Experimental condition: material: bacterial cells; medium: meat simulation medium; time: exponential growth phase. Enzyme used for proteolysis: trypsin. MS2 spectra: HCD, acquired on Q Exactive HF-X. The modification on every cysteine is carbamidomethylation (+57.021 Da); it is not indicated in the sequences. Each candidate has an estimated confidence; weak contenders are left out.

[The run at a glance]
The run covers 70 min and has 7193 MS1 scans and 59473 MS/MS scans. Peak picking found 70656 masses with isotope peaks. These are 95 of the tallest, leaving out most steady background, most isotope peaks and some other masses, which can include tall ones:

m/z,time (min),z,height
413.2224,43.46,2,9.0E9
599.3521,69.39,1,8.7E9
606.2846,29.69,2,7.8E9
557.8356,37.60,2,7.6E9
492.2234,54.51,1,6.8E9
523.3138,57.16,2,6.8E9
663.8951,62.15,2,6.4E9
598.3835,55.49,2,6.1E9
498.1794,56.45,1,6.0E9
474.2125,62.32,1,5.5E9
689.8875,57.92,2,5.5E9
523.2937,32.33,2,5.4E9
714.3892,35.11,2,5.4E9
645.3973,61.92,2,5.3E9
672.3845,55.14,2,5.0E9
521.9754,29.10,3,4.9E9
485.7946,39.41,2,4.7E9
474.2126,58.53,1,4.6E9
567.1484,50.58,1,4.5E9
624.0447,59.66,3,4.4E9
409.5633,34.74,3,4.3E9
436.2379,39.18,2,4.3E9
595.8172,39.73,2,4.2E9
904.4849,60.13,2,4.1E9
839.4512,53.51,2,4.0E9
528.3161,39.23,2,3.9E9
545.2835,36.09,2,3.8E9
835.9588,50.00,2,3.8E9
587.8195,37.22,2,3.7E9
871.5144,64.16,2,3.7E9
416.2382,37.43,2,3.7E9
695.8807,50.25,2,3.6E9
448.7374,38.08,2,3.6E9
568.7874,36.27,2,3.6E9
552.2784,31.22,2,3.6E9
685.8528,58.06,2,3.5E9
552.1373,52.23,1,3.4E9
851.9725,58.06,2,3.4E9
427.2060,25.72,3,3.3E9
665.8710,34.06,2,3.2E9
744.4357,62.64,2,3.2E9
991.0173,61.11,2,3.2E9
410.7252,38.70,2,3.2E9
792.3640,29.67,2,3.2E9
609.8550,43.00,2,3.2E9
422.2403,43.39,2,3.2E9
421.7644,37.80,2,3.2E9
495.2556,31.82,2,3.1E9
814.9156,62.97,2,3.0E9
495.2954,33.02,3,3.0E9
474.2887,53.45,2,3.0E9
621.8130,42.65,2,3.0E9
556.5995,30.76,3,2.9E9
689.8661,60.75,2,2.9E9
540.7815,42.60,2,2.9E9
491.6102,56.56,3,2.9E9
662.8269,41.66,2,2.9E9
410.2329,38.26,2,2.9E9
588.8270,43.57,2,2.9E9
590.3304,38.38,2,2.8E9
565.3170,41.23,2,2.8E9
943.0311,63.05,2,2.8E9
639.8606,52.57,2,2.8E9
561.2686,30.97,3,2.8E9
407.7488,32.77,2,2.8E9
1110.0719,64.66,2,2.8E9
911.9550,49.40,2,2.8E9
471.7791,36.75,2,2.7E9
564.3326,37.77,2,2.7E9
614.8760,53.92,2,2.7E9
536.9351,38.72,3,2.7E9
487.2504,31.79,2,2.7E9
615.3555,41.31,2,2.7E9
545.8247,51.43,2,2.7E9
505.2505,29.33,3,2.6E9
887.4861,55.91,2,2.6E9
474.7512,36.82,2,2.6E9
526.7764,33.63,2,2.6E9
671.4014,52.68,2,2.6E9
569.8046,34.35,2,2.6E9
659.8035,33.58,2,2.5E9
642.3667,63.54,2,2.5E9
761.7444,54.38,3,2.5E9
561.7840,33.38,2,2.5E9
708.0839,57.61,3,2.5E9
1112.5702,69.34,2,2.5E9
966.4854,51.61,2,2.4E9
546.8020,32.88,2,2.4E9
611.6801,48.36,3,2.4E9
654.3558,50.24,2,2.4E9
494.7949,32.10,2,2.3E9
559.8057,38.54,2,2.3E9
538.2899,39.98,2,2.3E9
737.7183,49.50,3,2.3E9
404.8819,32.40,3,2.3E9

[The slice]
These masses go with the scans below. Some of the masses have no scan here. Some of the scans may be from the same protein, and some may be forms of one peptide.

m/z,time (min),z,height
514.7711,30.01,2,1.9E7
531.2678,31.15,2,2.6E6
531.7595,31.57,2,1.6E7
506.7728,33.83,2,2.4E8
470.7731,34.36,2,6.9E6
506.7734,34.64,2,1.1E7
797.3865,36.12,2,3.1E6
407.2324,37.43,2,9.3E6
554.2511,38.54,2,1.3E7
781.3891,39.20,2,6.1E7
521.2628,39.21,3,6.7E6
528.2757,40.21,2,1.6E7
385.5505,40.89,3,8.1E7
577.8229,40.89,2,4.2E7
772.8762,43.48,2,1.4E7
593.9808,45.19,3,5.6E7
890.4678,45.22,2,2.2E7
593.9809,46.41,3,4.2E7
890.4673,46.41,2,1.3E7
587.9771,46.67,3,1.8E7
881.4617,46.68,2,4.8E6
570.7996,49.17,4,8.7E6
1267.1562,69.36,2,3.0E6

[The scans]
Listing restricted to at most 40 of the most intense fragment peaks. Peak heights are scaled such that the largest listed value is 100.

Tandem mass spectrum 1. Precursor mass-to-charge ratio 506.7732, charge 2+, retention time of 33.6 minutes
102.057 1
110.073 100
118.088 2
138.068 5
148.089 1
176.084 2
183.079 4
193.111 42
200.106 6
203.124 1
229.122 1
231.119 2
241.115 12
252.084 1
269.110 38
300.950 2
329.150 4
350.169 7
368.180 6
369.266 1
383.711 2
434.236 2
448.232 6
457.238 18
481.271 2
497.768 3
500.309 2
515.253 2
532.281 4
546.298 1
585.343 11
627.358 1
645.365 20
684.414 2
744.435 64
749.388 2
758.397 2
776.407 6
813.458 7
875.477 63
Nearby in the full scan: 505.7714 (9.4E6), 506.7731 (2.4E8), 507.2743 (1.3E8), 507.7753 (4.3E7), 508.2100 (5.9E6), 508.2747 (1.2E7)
Top hit: HMVIREEV
Match probability: 0.99
From: Small ribosomal subunit protein bS6 (rpsF, A0A2R8A4M3)
Labelled peaks:
102.057 1 imm. E
110.073 100 imm. H
118.088 2 y1
138.068 5 none
148.089 1 none
176.084 2 none
183.079 4 none
193.111 42 none
200.106 6 none
203.124 1 int MV-CO
229.122 1 y2-H2O
231.119 2 int MV
241.115 12 a2
252.084 1 none
269.110 38 b2
300.950 2 none
329.150 4 none
350.169 7 b3-H2O
368.180 6 b3
369.266 1 int VIR
383.711 2 b6++
434.236 2 none
448.232 6 b7++
457.238 18 none
481.271 2 none
497.768 3 precursor-H2O++
500.309 2 int MVIR
515.253 2 y4-NH3
532.281 4 y4
546.298 1 none
585.343 11 none
627.358 1 y5-H2O
645.365 20 y5
684.414 2 none
744.435 64 y6
749.388 2 b6-NH3
758.397 2 none
776.407 6 none
813.458 7 none
875.477 63 y7

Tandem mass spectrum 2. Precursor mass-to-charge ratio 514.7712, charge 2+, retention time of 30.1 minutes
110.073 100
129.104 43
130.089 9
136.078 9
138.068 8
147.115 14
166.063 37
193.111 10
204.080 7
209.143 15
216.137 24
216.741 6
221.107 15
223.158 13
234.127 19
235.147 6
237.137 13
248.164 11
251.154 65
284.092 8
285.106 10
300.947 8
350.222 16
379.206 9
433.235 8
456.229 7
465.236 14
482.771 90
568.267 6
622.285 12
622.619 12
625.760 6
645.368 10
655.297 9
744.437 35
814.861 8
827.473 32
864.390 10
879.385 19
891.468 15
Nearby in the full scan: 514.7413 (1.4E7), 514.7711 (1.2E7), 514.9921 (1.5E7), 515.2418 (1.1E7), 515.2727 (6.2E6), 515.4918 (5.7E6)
Against scan 1, the neutral mass is about 16.00 Da heavier. Recurring here: that scan's y5 and y6. Shifted by that mass, divided by the ion's charge: that scan's b2 to 285.11, b7++ to 456.23, y7 to 891.47.
Top hit: HM(ox)VIREEV
Match probability: 0.99
From: Small ribosomal subunit protein bS6 (rpsF, A0A2R8A4M3)
Labelled peaks:
110.073 100 imm. H
129.104 43 none
130.089 9 none
136.078 9 none
138.068 8 none
147.115 14 none
166.063 37 none
193.111 10 none
204.080 7 none
209.143 15 none
216.137 24 none
216.741 6 none
221.107 15 b2-CH4SO
223.158 13 none
234.127 19 none
235.147 6 none
237.137 13 none
248.164 11 none
251.154 65 none
284.092 8 none
285.106 10 b2
300.947 8 none
350.222 16 none
379.206 9 none
433.235 8 none
456.229 7 b7++
465.236 14 none
482.771 90 precursor-CH4SO++
568.267 6 none
622.285 12 none
622.619 12 none
625.760 6 none
645.368 10 y5
655.297 9 none
744.437 35 y6
814.861 8 none
827.473 32 y7-CH4SO
864.390 10 none
879.385 19 none
891.468 15 y7

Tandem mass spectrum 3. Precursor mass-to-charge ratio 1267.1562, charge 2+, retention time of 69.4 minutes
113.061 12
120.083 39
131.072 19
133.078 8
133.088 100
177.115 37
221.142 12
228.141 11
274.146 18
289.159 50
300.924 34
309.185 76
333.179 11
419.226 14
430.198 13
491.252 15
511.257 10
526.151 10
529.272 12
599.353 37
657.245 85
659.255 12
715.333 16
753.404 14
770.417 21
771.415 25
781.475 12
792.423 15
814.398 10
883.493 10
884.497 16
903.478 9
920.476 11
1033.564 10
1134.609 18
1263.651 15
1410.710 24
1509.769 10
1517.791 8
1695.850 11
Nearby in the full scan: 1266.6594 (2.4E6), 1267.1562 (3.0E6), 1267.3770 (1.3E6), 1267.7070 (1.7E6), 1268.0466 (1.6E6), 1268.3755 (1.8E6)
Top hit: unassigned

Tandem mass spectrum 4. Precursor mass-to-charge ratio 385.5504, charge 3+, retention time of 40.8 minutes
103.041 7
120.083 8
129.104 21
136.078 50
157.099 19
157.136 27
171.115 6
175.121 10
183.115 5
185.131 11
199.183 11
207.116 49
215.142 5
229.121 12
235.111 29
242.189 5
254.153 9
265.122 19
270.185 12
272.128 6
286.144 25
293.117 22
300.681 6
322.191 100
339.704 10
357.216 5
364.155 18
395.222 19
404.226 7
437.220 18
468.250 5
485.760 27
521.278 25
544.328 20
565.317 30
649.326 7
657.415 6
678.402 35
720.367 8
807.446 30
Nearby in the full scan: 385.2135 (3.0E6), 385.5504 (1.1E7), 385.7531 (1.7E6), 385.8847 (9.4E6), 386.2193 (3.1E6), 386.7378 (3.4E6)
Top hit: LAYEIKDFR
Match probability: 0.99
From: Small ribosomal subunit protein bS6 (rpsF, A0A2R8A4M3)
Labelled peaks:
103.041 7 none
120.083 8 imm. F
129.104 21 none
136.078 50 imm. Y
157.099 19 none
157.136 27 a2
171.115 6 none
175.121 10 y1
183.115 5 none
185.131 11 b2
199.183 11 none
207.116 49 int AY-CO
215.142 5 none
229.121 12 none
235.111 29 int AY
242.189 5 int IK
254.153 9 none
265.122 19 int YE-CO
270.185 12 none
272.128 6 none
286.144 25 none
293.117 22 int YE
300.681 6 none
322.191 100 y2
339.704 10 y5++
357.216 5 int IKD
364.155 18 int AYE
395.222 19 y6-H2O++
404.226 7 y6++
437.220 18 y3
468.250 5 none
485.760 27 y7++
521.278 25 y8++
544.328 20 none
565.317 30 y4
649.326 7 none
657.415 6 none
678.402 35 y5
720.367 8 none
807.446 30 y6

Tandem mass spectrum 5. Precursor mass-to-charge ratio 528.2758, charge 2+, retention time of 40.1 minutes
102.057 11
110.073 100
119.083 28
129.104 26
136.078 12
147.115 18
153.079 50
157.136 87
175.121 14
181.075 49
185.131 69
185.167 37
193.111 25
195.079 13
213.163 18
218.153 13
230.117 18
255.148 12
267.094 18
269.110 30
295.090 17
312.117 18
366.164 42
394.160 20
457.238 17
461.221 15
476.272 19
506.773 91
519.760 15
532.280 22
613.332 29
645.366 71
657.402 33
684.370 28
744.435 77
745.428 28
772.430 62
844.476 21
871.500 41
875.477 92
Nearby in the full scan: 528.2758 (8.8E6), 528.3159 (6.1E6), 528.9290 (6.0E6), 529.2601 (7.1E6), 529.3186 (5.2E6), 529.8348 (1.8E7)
Compared with scan 1, the neutral mass is about 43.01 Da heavier. The peaks in common include that scan's y4, y5, y6 and y7. Shifted by that mass: scan 1's b2 to 312.12.
Top hit: (carb)-HMVIREEV
Match probability: 0.85
From: Small ribosomal subunit protein bS6 (rpsF, A0A2R8A4M3)
Labelled peaks:
102.057 11 imm. E
110.073 100 imm. H
119.083 28 none
129.104 26 none
136.078 12 none
147.115 18 none
153.079 50 a1
157.136 87 none
175.121 14 none
181.075 49 b1
185.131 69 none
185.167 37 none
193.111 25 none
195.079 13 none
213.163 18 none
218.153 13 none
230.117 18 none
255.148 12 none
267.094 18 none
269.110 30 none
295.090 17 none
312.117 18 b2
366.164 42 none
394.160 20 none
457.238 17 none
461.221 15 b7-NH3++
476.272 19 none
506.773 91 none
519.760 15 precursor-NH3++
532.280 22 y4
613.332 29 none
645.366 71 y5
657.402 33 none
684.370 28 none
744.435 77 y6
745.428 28 none
772.430 62 none
844.476 21 none
871.500 41 none
875.477 92 y7

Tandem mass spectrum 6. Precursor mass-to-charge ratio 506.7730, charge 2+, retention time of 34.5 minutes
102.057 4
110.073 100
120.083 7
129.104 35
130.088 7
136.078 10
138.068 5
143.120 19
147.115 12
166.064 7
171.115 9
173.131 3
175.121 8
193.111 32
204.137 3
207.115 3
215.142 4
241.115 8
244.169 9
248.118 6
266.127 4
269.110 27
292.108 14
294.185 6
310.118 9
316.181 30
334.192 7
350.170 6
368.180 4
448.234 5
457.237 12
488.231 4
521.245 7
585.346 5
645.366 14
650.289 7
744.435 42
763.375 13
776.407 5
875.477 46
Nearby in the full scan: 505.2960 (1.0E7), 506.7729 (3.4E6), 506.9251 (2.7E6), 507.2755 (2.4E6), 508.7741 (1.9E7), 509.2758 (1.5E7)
The same precursor as scan 1. The peaks in common include that scan's b2, b3, b7++, y5, y6 and y7.
Top hit: HMVIREEV
Match probability: 0.98
From: Small ribosomal subunit protein bS6 (rpsF, A0A2R8A4M3)
Labelled peaks:
102.057 4 imm. E
110.073 100 imm. H
120.083 7 none
129.104 35 none
130.088 7 none
136.078 10 none
138.068 5 none
143.120 19 none
147.115 12 none
166.064 7 none
171.115 9 none
173.131 3 none
175.121 8 none
193.111 32 none
204.137 3 none
207.115 3 none
215.142 4 none
241.115 8 a2
244.169 9 none
248.118 6 none
266.127 4 none
269.110 27 b2
292.108 14 none
294.185 6 none
310.118 9 none
316.181 30 none
334.192 7 none
350.170 6 b3-H2O
368.180 4 b3
448.234 5 b7++
457.237 12 none
488.231 4 none
521.245 7 none
585.346 5 none
645.366 14 y5
650.289 7 none
744.435 42 y6
763.375 13 none
776.407 5 none
875.477 46 y7

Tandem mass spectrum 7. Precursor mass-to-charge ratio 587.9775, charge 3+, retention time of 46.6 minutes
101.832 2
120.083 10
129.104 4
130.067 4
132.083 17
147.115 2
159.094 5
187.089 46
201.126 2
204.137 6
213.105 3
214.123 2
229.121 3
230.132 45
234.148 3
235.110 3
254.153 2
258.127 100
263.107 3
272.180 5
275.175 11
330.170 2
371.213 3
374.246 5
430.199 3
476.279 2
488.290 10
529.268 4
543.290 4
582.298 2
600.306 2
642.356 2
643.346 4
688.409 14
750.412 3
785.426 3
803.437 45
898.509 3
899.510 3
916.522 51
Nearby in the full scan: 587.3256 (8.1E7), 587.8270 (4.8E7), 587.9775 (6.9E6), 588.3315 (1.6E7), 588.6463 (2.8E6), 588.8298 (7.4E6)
Top hit: FDTILKDN(-nh3)GAEVIESK
Match probability: 0.35
From: Small ribosomal subunit protein bS6 (rpsF, A0A2R8A4M3), if the peptide is right
Labelled peaks:
101.832 2 none
120.083 10 imm. F
129.104 4 y1-H2O
130.067 4 none
132.083 17 none
147.115 2 y1
159.094 5 none
187.089 46 none
201.126 2 none
204.137 6 none
213.105 3 none
214.123 2 none
229.121 3 none
230.132 45 y4-NH3++
234.148 3 y2
235.110 3 a2
254.153 2 none
258.127 100 none
263.107 3 b2
272.180 5 none
275.175 11 none
330.170 2 none
371.213 3 none
374.246 5 none
430.199 3 none
476.279 2 y4
488.290 10 none
529.268 4 none
543.290 4 none
582.298 2 precursor-NH3+++
600.306 2 none
642.356 2 none
643.346 4 y12++
688.409 14 none
750.412 3 y14++
785.426 3 none
803.437 45 none
898.509 3 none
899.510 3 none
916.522 51 none

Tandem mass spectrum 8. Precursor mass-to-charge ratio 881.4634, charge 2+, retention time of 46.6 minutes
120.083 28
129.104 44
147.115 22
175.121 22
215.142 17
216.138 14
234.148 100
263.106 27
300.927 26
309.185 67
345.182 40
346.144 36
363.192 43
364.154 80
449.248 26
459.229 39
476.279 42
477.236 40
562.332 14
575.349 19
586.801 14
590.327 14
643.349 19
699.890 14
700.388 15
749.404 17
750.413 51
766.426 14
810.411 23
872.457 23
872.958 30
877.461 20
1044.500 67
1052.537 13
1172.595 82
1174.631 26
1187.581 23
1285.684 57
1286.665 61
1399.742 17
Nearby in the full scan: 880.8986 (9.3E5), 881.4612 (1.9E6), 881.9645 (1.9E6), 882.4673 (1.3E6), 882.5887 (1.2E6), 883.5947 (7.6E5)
Top hit: FDTILKDN(-nh3)GAEVIESK
Match probability: 0.70
From: Small ribosomal subunit protein bS6 (rpsF, A0A2R8A4M3), if the peptide is right
Labelled peaks:
120.083 28 imm. F
129.104 44 y1-H2O
147.115 22 y1
175.121 22 none
215.142 17 int TI
216.138 14 y2-H2O
234.148 100 y2
263.106 27 b2
300.927 26 none
309.185 67 none
345.182 40 y3-H2O
346.144 36 b3-H2O
363.192 43 y3
364.154 80 b3
449.248 26 none
459.229 39 b4-H2O
476.279 42 y4
477.236 40 none
562.332 14 a5
575.349 19 y5
586.801 14 y11++
590.327 14 b5
643.349 19 y12++
699.890 14 y13++
700.388 15 y13++ iso1
749.404 17 none
750.413 51 y14++
766.426 14 none
810.411 23 none
872.457 23 precursor-H2O++
872.958 30 precursor-H2O++ iso1
877.461 20 none
1044.500 67 y10
1052.537 13 none
1172.595 82 y11
1174.631 26 none
1187.581 23 b11
1285.684 57 y12
1286.665 61 none
1399.742 17 b13

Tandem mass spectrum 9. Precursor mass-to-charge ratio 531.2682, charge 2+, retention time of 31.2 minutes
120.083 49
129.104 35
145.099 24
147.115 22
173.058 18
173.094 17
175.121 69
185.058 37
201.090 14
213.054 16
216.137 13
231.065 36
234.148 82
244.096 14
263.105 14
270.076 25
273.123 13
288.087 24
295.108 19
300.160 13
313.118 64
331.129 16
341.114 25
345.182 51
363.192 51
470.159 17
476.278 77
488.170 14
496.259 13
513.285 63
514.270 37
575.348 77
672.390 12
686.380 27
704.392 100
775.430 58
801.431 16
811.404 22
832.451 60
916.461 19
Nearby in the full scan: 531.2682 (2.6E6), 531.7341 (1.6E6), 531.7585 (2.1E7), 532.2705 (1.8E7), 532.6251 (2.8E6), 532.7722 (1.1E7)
Top hit: DNGAEVIESK
Match probability: 0.99
From: Small ribosomal subunit protein bS6 (rpsF, A0A2R8A4M3)
Labelled peaks:
120.083 49 none
129.104 35 y1-H2O
145.099 24 none
147.115 22 y1
173.058 18 none
173.094 17 int AE-CO
175.121 69 none
185.058 37 none
201.090 14 int AE
213.054 16 b2-NH3
216.137 13 y2-H2O
231.065 36 none
234.148 82 y2
244.096 14 none
263.105 14 none
270.076 25 b3-NH3
273.123 13 none
288.087 24 none
295.108 19 none
300.160 13 int AEV
313.118 64 none
331.129 16 none
341.114 25 b4-NH3
345.182 51 y3-H2O
363.192 51 y3
470.159 17 b5-NH3
476.278 77 y4
488.170 14 none
496.259 13 none
513.285 63 none
514.270 37 none
575.348 77 y5
672.390 12 none
686.380 27 y6-H2O
704.392 100 y6
775.430 58 y7
801.431 16 none
811.404 22 none
832.451 60 y8
916.461 19 none

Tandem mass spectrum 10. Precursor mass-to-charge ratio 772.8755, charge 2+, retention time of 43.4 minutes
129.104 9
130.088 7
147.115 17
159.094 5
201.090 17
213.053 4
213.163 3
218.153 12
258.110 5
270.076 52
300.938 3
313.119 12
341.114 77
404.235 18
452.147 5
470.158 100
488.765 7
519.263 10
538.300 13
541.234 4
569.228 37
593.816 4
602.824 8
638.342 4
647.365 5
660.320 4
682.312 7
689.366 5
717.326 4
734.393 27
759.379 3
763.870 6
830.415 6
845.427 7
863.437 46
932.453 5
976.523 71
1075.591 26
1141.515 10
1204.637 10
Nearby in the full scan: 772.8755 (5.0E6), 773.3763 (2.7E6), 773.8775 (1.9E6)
Top hit: DN(-nh3)GAEVIESKDWAK
Match probability: 0.70
From: Small ribosomal subunit protein bS6 (rpsF, A0A2R8A4M3), if the peptide is right
Labelled peaks:
129.104 9 y1-H2O
130.088 7 y1-NH3
147.115 17 y1
159.094 5 imm. W
201.090 17 int AE
213.053 4 b2
213.163 3 int VI
218.153 12 y2
258.110 5 int GAE
270.076 52 b3
300.938 3 none
313.119 12 a4
341.114 77 b4
404.235 18 y3
452.147 5 b5-H2O
470.158 100 b5
488.765 7 y8++
519.263 10 y4
538.300 13 y9++
541.234 4 a6
569.228 37 b6
593.816 4 y10-H2O++
602.824 8 y10++
638.342 4 y11++
647.365 5 y5
660.320 4 none
682.312 7 b7
689.366 5 none
717.326 4 none
734.393 27 y6
759.379 3 none
763.870 6 precursor-H2O++
830.415 6 none
845.427 7 y7-H2O
863.437 46 y7
932.453 5 none
976.523 71 y8
1075.591 26 y9
1141.515 10 b11
1204.637 10 y10

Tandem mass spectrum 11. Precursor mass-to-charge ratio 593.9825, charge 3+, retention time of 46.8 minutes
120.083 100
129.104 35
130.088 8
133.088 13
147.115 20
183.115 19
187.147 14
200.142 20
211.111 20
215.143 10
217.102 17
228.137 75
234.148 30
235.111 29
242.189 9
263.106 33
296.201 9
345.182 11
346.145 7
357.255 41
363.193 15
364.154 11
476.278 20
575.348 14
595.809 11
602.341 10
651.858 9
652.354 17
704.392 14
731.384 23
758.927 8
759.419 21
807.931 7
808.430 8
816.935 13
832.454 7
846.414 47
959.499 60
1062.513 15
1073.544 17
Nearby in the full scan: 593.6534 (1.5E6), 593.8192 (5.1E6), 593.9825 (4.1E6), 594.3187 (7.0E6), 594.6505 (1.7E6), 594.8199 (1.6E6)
Relative to scan 9, this peptide measures about 718.40 Da heavier. The peaks in common include scan 9's y1, y2, y3, y4, y5, y6 and y8.
Top hit: FDTILKDN(deam)GAEVIESK
Match probability: 0.98
From: Small ribosomal subunit protein bS6 (rpsF, A0A2R8A4M3)
Labelled peaks:
120.083 100 imm. F
129.104 35 y1-H2O
130.088 8 y1-NH3
133.088 13 none
147.115 20 y1
183.115 19 none
187.147 14 int TI-CO
200.142 20 none
211.111 20 none
215.143 10 int TI
217.102 17 none
228.137 75 none
234.148 30 y2
235.111 29 a2
242.189 9 int LK
263.106 33 b2
296.201 9 none
345.182 11 y3-H2O
346.145 7 b3-H2O
357.255 41 none
363.193 15 y3
364.154 11 b3
476.278 20 y4
575.348 14 y5
595.809 11 y11++
602.341 10 none
651.858 9 none
652.354 17 y12++
704.392 14 y6
731.384 23 none
758.927 8 none
759.419 21 y14++
807.931 7 y15-H2O++
808.430 8 y15-H2O++ iso1
816.935 13 y15++
832.454 7 y8
846.414 47 none
959.499 60 none
1062.513 15 y10
1073.544 17 none

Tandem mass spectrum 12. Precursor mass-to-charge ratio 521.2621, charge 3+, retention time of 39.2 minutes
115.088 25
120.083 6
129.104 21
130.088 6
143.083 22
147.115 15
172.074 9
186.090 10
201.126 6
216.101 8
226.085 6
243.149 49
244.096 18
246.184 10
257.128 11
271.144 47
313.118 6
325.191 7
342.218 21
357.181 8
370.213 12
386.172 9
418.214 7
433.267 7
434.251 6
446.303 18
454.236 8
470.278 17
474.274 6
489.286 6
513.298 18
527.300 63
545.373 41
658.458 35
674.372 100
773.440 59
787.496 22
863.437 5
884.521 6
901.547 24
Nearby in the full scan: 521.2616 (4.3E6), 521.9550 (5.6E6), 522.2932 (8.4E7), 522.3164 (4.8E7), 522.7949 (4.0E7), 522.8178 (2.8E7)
Top hit: DNGAEVIESKDWAK
Match probability: 0.60
From: Small ribosomal subunit protein bS6 (rpsF, A0A2R8A4M3), if the peptide is right
Labelled peaks:
115.088 25 none
120.083 6 none
129.104 21 none
130.088 6 y1-NH3
143.083 22 none
147.115 15 y1
172.074 9 none
186.090 10 none
201.126 6 y2-NH3
216.101 8 none
226.085 6 none
243.149 49 none
244.096 18 none
246.184 10 none
257.128 11 none
271.144 47 none
313.118 6 none
325.191 7 none
342.218 21 none
357.181 8 none
370.213 12 none
386.172 9 none
418.214 7 none
433.267 7 none
434.251 6 none
446.303 18 none
454.236 8 none
470.278 17 none
474.274 6 none
489.286 6 none
513.298 18 none
527.300 63 none
545.373 41 none
658.458 35 none
674.372 100 none
773.440 59 none
787.496 22 none
863.437 5 y7
884.521 6 none
901.547 24 none

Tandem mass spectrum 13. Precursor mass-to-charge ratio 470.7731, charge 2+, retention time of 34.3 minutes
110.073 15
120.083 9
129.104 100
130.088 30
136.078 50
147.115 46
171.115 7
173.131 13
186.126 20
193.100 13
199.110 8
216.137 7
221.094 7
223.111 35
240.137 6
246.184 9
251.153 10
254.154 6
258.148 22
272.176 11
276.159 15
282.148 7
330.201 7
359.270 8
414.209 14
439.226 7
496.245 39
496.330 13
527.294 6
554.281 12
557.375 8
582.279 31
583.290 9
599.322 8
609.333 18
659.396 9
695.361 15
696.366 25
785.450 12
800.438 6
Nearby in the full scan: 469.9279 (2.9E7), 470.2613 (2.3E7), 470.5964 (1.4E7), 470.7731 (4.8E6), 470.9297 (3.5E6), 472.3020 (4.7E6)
Top hit: (pyro)-EGIYHIVK
Match probability: 0.70
From: Small ribosomal subunit protein bS6 (rpsF, A0A2R8A4M3), if the peptide is right
Labelled peaks:
110.073 15 imm. H
120.083 9 none
129.104 100 y1-H2O
130.088 30 y1-NH3
136.078 50 imm. Y
147.115 46 y1
171.115 7 none
173.131 13 none
186.126 20 none
193.100 13 none
199.110 8 none
216.137 7 none
221.094 7 none
223.111 35 none
240.137 6 none
246.184 9 y2
251.153 10 none
254.154 6 a3
258.148 22 none
272.176 11 none
276.159 15 none
282.148 7 b3
330.201 7 y5++
359.270 8 y3
414.209 14 none
439.226 7 none
496.245 39 none
496.330 13 y4
527.294 6 none
554.281 12 a5
557.375 8 none
582.279 31 b5
583.290 9 none
599.322 8 none
609.333 18 none
659.396 9 y5
695.361 15 b6
696.366 25 none
785.450 12 none
800.438 6 none

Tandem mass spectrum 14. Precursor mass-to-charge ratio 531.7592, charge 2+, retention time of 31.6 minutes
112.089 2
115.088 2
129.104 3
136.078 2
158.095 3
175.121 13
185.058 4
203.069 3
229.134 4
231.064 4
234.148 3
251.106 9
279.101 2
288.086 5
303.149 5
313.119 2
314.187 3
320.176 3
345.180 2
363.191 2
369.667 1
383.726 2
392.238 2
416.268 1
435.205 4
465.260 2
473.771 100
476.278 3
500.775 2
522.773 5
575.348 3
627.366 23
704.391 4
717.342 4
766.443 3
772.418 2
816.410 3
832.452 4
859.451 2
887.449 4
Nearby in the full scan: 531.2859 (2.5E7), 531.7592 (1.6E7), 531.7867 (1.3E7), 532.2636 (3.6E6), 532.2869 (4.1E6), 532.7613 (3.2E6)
Against scan 9, this peptide measures about 0.98 Da heavier. Recurring here: scan 9's y2, y3, y4, y5, y6 and y8.
Top hit: DN(deam)GAEVIESK
Match probability: 0.90
From: Small ribosomal subunit protein bS6 (rpsF, A0A2R8A4M3)
Labelled peaks:
112.089 2 none
115.088 2 none
129.104 3 y1-H2O
136.078 2 none
158.095 3 none
175.121 13 none
185.058 4 none
203.069 3 a2
229.134 4 none
231.064 4 b2
234.148 3 y2
251.106 9 none
279.101 2 none
288.086 5 b3
303.149 5 none
313.119 2 none
314.187 3 none
320.176 3 none
345.180 2 y3-H2O
363.191 2 y3
369.667 1 none
383.726 2 none
392.238 2 none
416.268 1 none
435.205 4 none
465.260 2 none
473.771 100 none
476.278 3 y4
500.775 2 none
522.773 5 none
575.348 3 y5
627.366 23 none
704.391 4 y6
717.342 4 none
766.443 3 none
772.418 2 none
816.410 3 none
832.452 4 y8
859.451 2 none
887.449 4 none

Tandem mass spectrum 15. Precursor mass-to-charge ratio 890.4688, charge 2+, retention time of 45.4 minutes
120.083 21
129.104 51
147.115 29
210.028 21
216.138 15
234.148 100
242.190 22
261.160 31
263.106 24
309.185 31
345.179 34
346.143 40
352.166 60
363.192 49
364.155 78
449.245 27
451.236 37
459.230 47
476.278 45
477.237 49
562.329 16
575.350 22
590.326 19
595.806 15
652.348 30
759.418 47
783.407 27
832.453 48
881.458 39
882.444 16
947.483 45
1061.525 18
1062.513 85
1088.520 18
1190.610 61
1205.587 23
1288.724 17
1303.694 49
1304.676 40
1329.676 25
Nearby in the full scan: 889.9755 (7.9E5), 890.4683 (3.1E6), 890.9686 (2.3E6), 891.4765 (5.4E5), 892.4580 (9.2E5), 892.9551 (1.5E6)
The same neutral mass as scan 11, in a different charge state. Shared peaks include scan 11's y3, y4, y5, y8, y10, y11++, y12++ and y14++.
Top hit: FDTILKDN(deam)GAEVIESK
Match probability: 0.99
From: Small ribosomal subunit protein bS6 (rpsF, A0A2R8A4M3)
Labelled peaks:
120.083 21 imm. F
129.104 51 y1-H2O
147.115 29 y1
210.028 21 none
216.138 15 y2-H2O
234.148 100 y2
242.190 22 int LK
261.160 31 none
263.106 24 b2
309.185 31 none
345.179 34 y3-H2O
346.143 40 b3-H2O
352.166 60 none
363.192 49 y3
364.155 78 b3
449.245 27 a4
451.236 37 none
459.230 47 b4-H2O
476.278 45 y4
477.237 49 b4
562.329 16 a5
575.350 22 y5
590.326 19 b5
595.806 15 y11++
652.348 30 y12++
759.418 47 y14++
783.407 27 none
832.453 48 y8
881.458 39 precursor-H2O++
882.444 16 none
947.483 45 y9
1061.525 18 none
1062.513 85 y10
1088.520 18 none
1190.610 61 y11
1205.587 23 b11
1288.724 17 none
1303.694 49 y12
1304.676 40 none
1329.676 25 none

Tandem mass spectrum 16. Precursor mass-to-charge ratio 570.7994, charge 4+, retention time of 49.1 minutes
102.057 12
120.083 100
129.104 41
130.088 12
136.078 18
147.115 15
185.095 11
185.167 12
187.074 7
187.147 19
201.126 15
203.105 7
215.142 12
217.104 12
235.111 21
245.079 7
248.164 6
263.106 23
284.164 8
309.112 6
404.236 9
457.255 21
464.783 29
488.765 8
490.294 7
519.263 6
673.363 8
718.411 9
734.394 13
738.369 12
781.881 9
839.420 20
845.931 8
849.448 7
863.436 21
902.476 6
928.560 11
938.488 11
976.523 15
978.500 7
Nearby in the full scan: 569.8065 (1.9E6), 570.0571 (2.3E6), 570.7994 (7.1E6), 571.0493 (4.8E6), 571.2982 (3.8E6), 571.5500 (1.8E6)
Compared with scan 11, this peptide measures about 500.24 Da heavier. The peaks in common include scan 11's b2 and y1. Shifted by that mass, divided by the ion's charge: scan 11's y2 to 734.39 (y6 here), y3 to 863.44 (y7 here), y4 to 976.52 (y8 here), y11++ to 845.93 (y15++ here), y12++ to 902.48 (y16++ here).
Top hit: FDTILKDN(deam)GAEVIESKDWAK
Match probability: 0.90
From: Small ribosomal subunit protein bS6 (rpsF, A0A2R8A4M3)
Labelled peaks:
102.057 12 imm. E
120.083 100 imm. F
129.104 41 y1-H2O
130.088 12 y1-NH3
136.078 18 none
147.115 15 y1
185.095 11 none
185.167 12 none
187.074 7 none
187.147 19 int TI-CO
201.126 15 y2-NH3
203.105 7 none
215.142 12 int TI
217.104 12 none
235.111 21 a2
245.079 7 none
248.164 6 none
263.106 23 b2
284.164 8 none
309.112 6 none
404.236 9 y3
457.255 21 none
464.783 29 none
488.765 8 y8++
490.294 7 none
519.263 6 y4
673.363 8 y18+++
718.411 9 none
734.394 13 y6
738.369 12 none
781.881 9 y14++
839.420 20 none
845.931 8 y15++
849.448 7 none
863.436 21 y7
902.476 6 y16++
928.560 11 none
938.488 11 none
976.523 15 y8
978.500 7 none

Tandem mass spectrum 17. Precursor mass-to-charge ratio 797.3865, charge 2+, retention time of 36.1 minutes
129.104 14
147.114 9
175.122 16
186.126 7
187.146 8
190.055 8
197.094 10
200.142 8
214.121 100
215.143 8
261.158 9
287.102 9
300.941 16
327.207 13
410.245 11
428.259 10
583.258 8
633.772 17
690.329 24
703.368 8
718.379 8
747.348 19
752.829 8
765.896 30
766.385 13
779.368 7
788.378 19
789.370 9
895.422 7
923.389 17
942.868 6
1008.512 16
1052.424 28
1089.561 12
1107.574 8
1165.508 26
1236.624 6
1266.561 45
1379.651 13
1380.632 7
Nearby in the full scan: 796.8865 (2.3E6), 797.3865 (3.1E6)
Compared with scan 9, this peptide measures about 532.24 Da heavier. Shared peaks include that scan's y1. Moved by the same mass: that scan's y2 to 766.39 (y6 here), y3 to 895.42 (y7 here), y4 to 1008.51 (y8 here), y5 to 1107.57 (y9 here), y6 to 1236.62 (y10 here).
Top hit: DNGAEVIESKDW(diox)AK
Match probability: 0.85
From: Small ribosomal subunit protein bS6 (rpsF, A0A2R8A4M3)
Labelled peaks:
129.104 14 y1-H2O
147.114 9 y1
175.122 16 none
186.126 7 none
187.146 8 none
190.055 8 none
197.094 10 none
200.142 8 y2-H2O
214.121 100 none
215.143 8 none
261.158 9 none
287.102 9 b3
300.941 16 none
327.207 13 none
410.245 11 none
428.259 10 none
583.258 8 none
633.772 17 none
690.329 24 none
703.368 8 none
718.379 8 none
747.348 19 none
752.829 8 none
765.896 30 none
766.385 13 y6
779.368 7 none
788.378 19 precursor-H2O++
789.370 9 none
895.422 7 y7
923.389 17 none
942.868 6 none
1008.512 16 y8
1052.424 28 none
1089.561 12 y9-H2O
1107.574 8 y9
1165.508 26 none
1236.624 6 y10
1266.561 45 none
1379.651 13 none
1380.632 7 none

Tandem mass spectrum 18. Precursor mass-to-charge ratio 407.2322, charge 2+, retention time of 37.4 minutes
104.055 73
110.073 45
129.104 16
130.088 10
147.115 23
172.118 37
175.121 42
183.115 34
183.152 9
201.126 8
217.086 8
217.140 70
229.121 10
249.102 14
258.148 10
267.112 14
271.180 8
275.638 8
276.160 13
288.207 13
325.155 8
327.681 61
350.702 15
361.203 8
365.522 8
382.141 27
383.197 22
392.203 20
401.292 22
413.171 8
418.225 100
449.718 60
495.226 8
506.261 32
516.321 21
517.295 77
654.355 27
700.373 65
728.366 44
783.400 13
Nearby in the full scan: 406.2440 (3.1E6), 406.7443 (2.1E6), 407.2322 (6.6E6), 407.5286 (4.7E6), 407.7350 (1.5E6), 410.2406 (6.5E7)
Top hit: ISD(-h2o)DIIR
Match probability: 0.65
Other candidates: IS(-h2o)DDIIR 0.25
From: Small ribosomal subunit protein bS6 (rpsF, A0A2R8A4M3)
Labelled peaks for the leading candidate:
104.055 73 none
110.073 45 none
129.104 16 none
130.088 10 none
147.115 23 none
172.118 37 none
175.121 42 y1
183.115 34 b2-H2O
183.152 9 none
201.126 8 b2
217.086 8 none
217.140 70 none
229.121 10 none
249.102 14 none
258.148 10 none
267.112 14 none
271.180 8 y2-NH3
275.638 8 none
276.160 13 none
288.207 13 y2
325.155 8 none
327.681 61 none
350.702 15 none
361.203 8 none
365.522 8 none
382.141 27 none
383.197 22 none
392.203 20 none
401.292 22 y3
413.171 8 b4
418.225 100 none
449.718 60 none
495.226 8 none
506.261 32 none
516.321 21 y4
517.295 77 none
654.355 27 none
700.373 65 y6
728.366 44 none
783.400 13 none

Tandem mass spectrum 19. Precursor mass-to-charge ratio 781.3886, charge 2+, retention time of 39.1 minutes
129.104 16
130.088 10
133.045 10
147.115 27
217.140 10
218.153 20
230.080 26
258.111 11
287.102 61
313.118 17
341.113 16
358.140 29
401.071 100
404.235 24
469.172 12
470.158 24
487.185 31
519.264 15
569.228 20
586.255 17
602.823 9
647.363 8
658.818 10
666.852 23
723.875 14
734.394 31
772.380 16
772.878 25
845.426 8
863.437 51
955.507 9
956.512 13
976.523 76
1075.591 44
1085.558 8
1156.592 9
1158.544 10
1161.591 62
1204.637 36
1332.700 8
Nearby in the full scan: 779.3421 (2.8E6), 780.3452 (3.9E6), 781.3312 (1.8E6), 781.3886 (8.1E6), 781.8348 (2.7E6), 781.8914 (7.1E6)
Relative to scan 17, the neutral mass is about 32.00 Da lighter. Shared peaks include that scan's b3 and y1. Moved by the same mass: that scan's y6 to 734.39, y7 to 863.44, y8 to 976.52, y9 to 1075.59, y10 to 1204.64.
Top hit: DNGAEVIESKDWAK
Match probability: 0.99
From: Small ribosomal subunit protein bS6 (rpsF, A0A2R8A4M3)
Labelled peaks:
129.104 16 y1-H2O
130.088 10 y1-NH3
133.045 10 none
147.115 27 y1
217.140 10 none
218.153 20 y2
230.080 26 b2
258.111 11 int GAE
287.102 61 b3
313.118 17 none
341.113 16 b4-NH3
358.140 29 b4
401.071 100 none
404.235 24 y3
469.172 12 b5-H2O
470.158 24 b5-NH3
487.185 31 b5
519.264 15 y4
569.228 20 b6-NH3
586.255 17 b6
602.823 9 y10++
647.363 8 y5
658.818 10 none
666.852 23 y12++
723.875 14 y13++
734.394 31 y6
772.380 16 precursor-H2O++
772.878 25 precursor-NH3++
845.426 8 y7-H2O
863.437 51 y7
955.507 9 none
956.512 13 none
976.523 76 y8
1075.591 44 y9
1085.558 8 none
1156.592 9 none
1158.544 10 b11
1161.591 62 none
1204.637 36 y10
1332.700 8 y12

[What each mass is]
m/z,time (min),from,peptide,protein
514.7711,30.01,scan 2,HM(ox)VIREEV,rpsF
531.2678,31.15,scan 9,DNGAEVIESK,rpsF
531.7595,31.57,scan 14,DN(deam)GAEVIESK,rpsF
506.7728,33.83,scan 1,HMVIREEV,rpsF
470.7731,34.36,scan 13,(pyro)-EGIYHIVK (uncertain),"rpsF, if the peptide is right"
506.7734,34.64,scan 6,HMVIREEV,rpsF
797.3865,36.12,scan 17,DNGAEVIESKDW(diox)AK,rpsF
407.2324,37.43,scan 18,ISD(-h2o)DIIR (site uncertain),rpsF
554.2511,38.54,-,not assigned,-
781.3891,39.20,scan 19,DNGAEVIESKDWAK,rpsF
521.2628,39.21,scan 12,DNGAEVIESKDWAK (uncertain),"rpsF, if the peptide is right"
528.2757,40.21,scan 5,(carb)-HMVIREEV,rpsF
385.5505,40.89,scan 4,LAYEIKDFR,rpsF
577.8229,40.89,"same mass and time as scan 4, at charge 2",LAYEIKDFR,rpsF
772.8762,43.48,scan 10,DN(-nh3)GAEVIESKDWAK (uncertain),"rpsF, if the peptide is right"
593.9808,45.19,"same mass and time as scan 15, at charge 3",FDTILKDN(deam)GAEVIESK,rpsF
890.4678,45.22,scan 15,FDTILKDN(deam)GAEVIESK,rpsF
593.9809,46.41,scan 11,FDTILKDN(deam)GAEVIESK,rpsF
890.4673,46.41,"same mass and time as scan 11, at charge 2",FDTILKDN(deam)GAEVIESK,rpsF
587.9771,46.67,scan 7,FDTILKDN(-nh3)GAEVIESK (only a guess),"rpsF, if the peptide is right"
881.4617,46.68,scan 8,FDTILKDN(-nh3)GAEVIESK (uncertain),"rpsF, if the peptide is right"
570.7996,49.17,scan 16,FDTILKDN(deam)GAEVIESKDWAK,rpsF
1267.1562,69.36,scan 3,not assigned,-

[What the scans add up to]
- Scans 1, 2, 4, 5, 6, 9, 11, 14, 15, 16, 17, 18 and 19: 7 peptides of Small ribosomal subunit protein bS6 (rpsF, A0A2R8A4M3). These scans cover residues 29-48, 51-59 and 85-99 of its 99 residues. Scans 7, 8, 10, 12 and 13 may belong here too.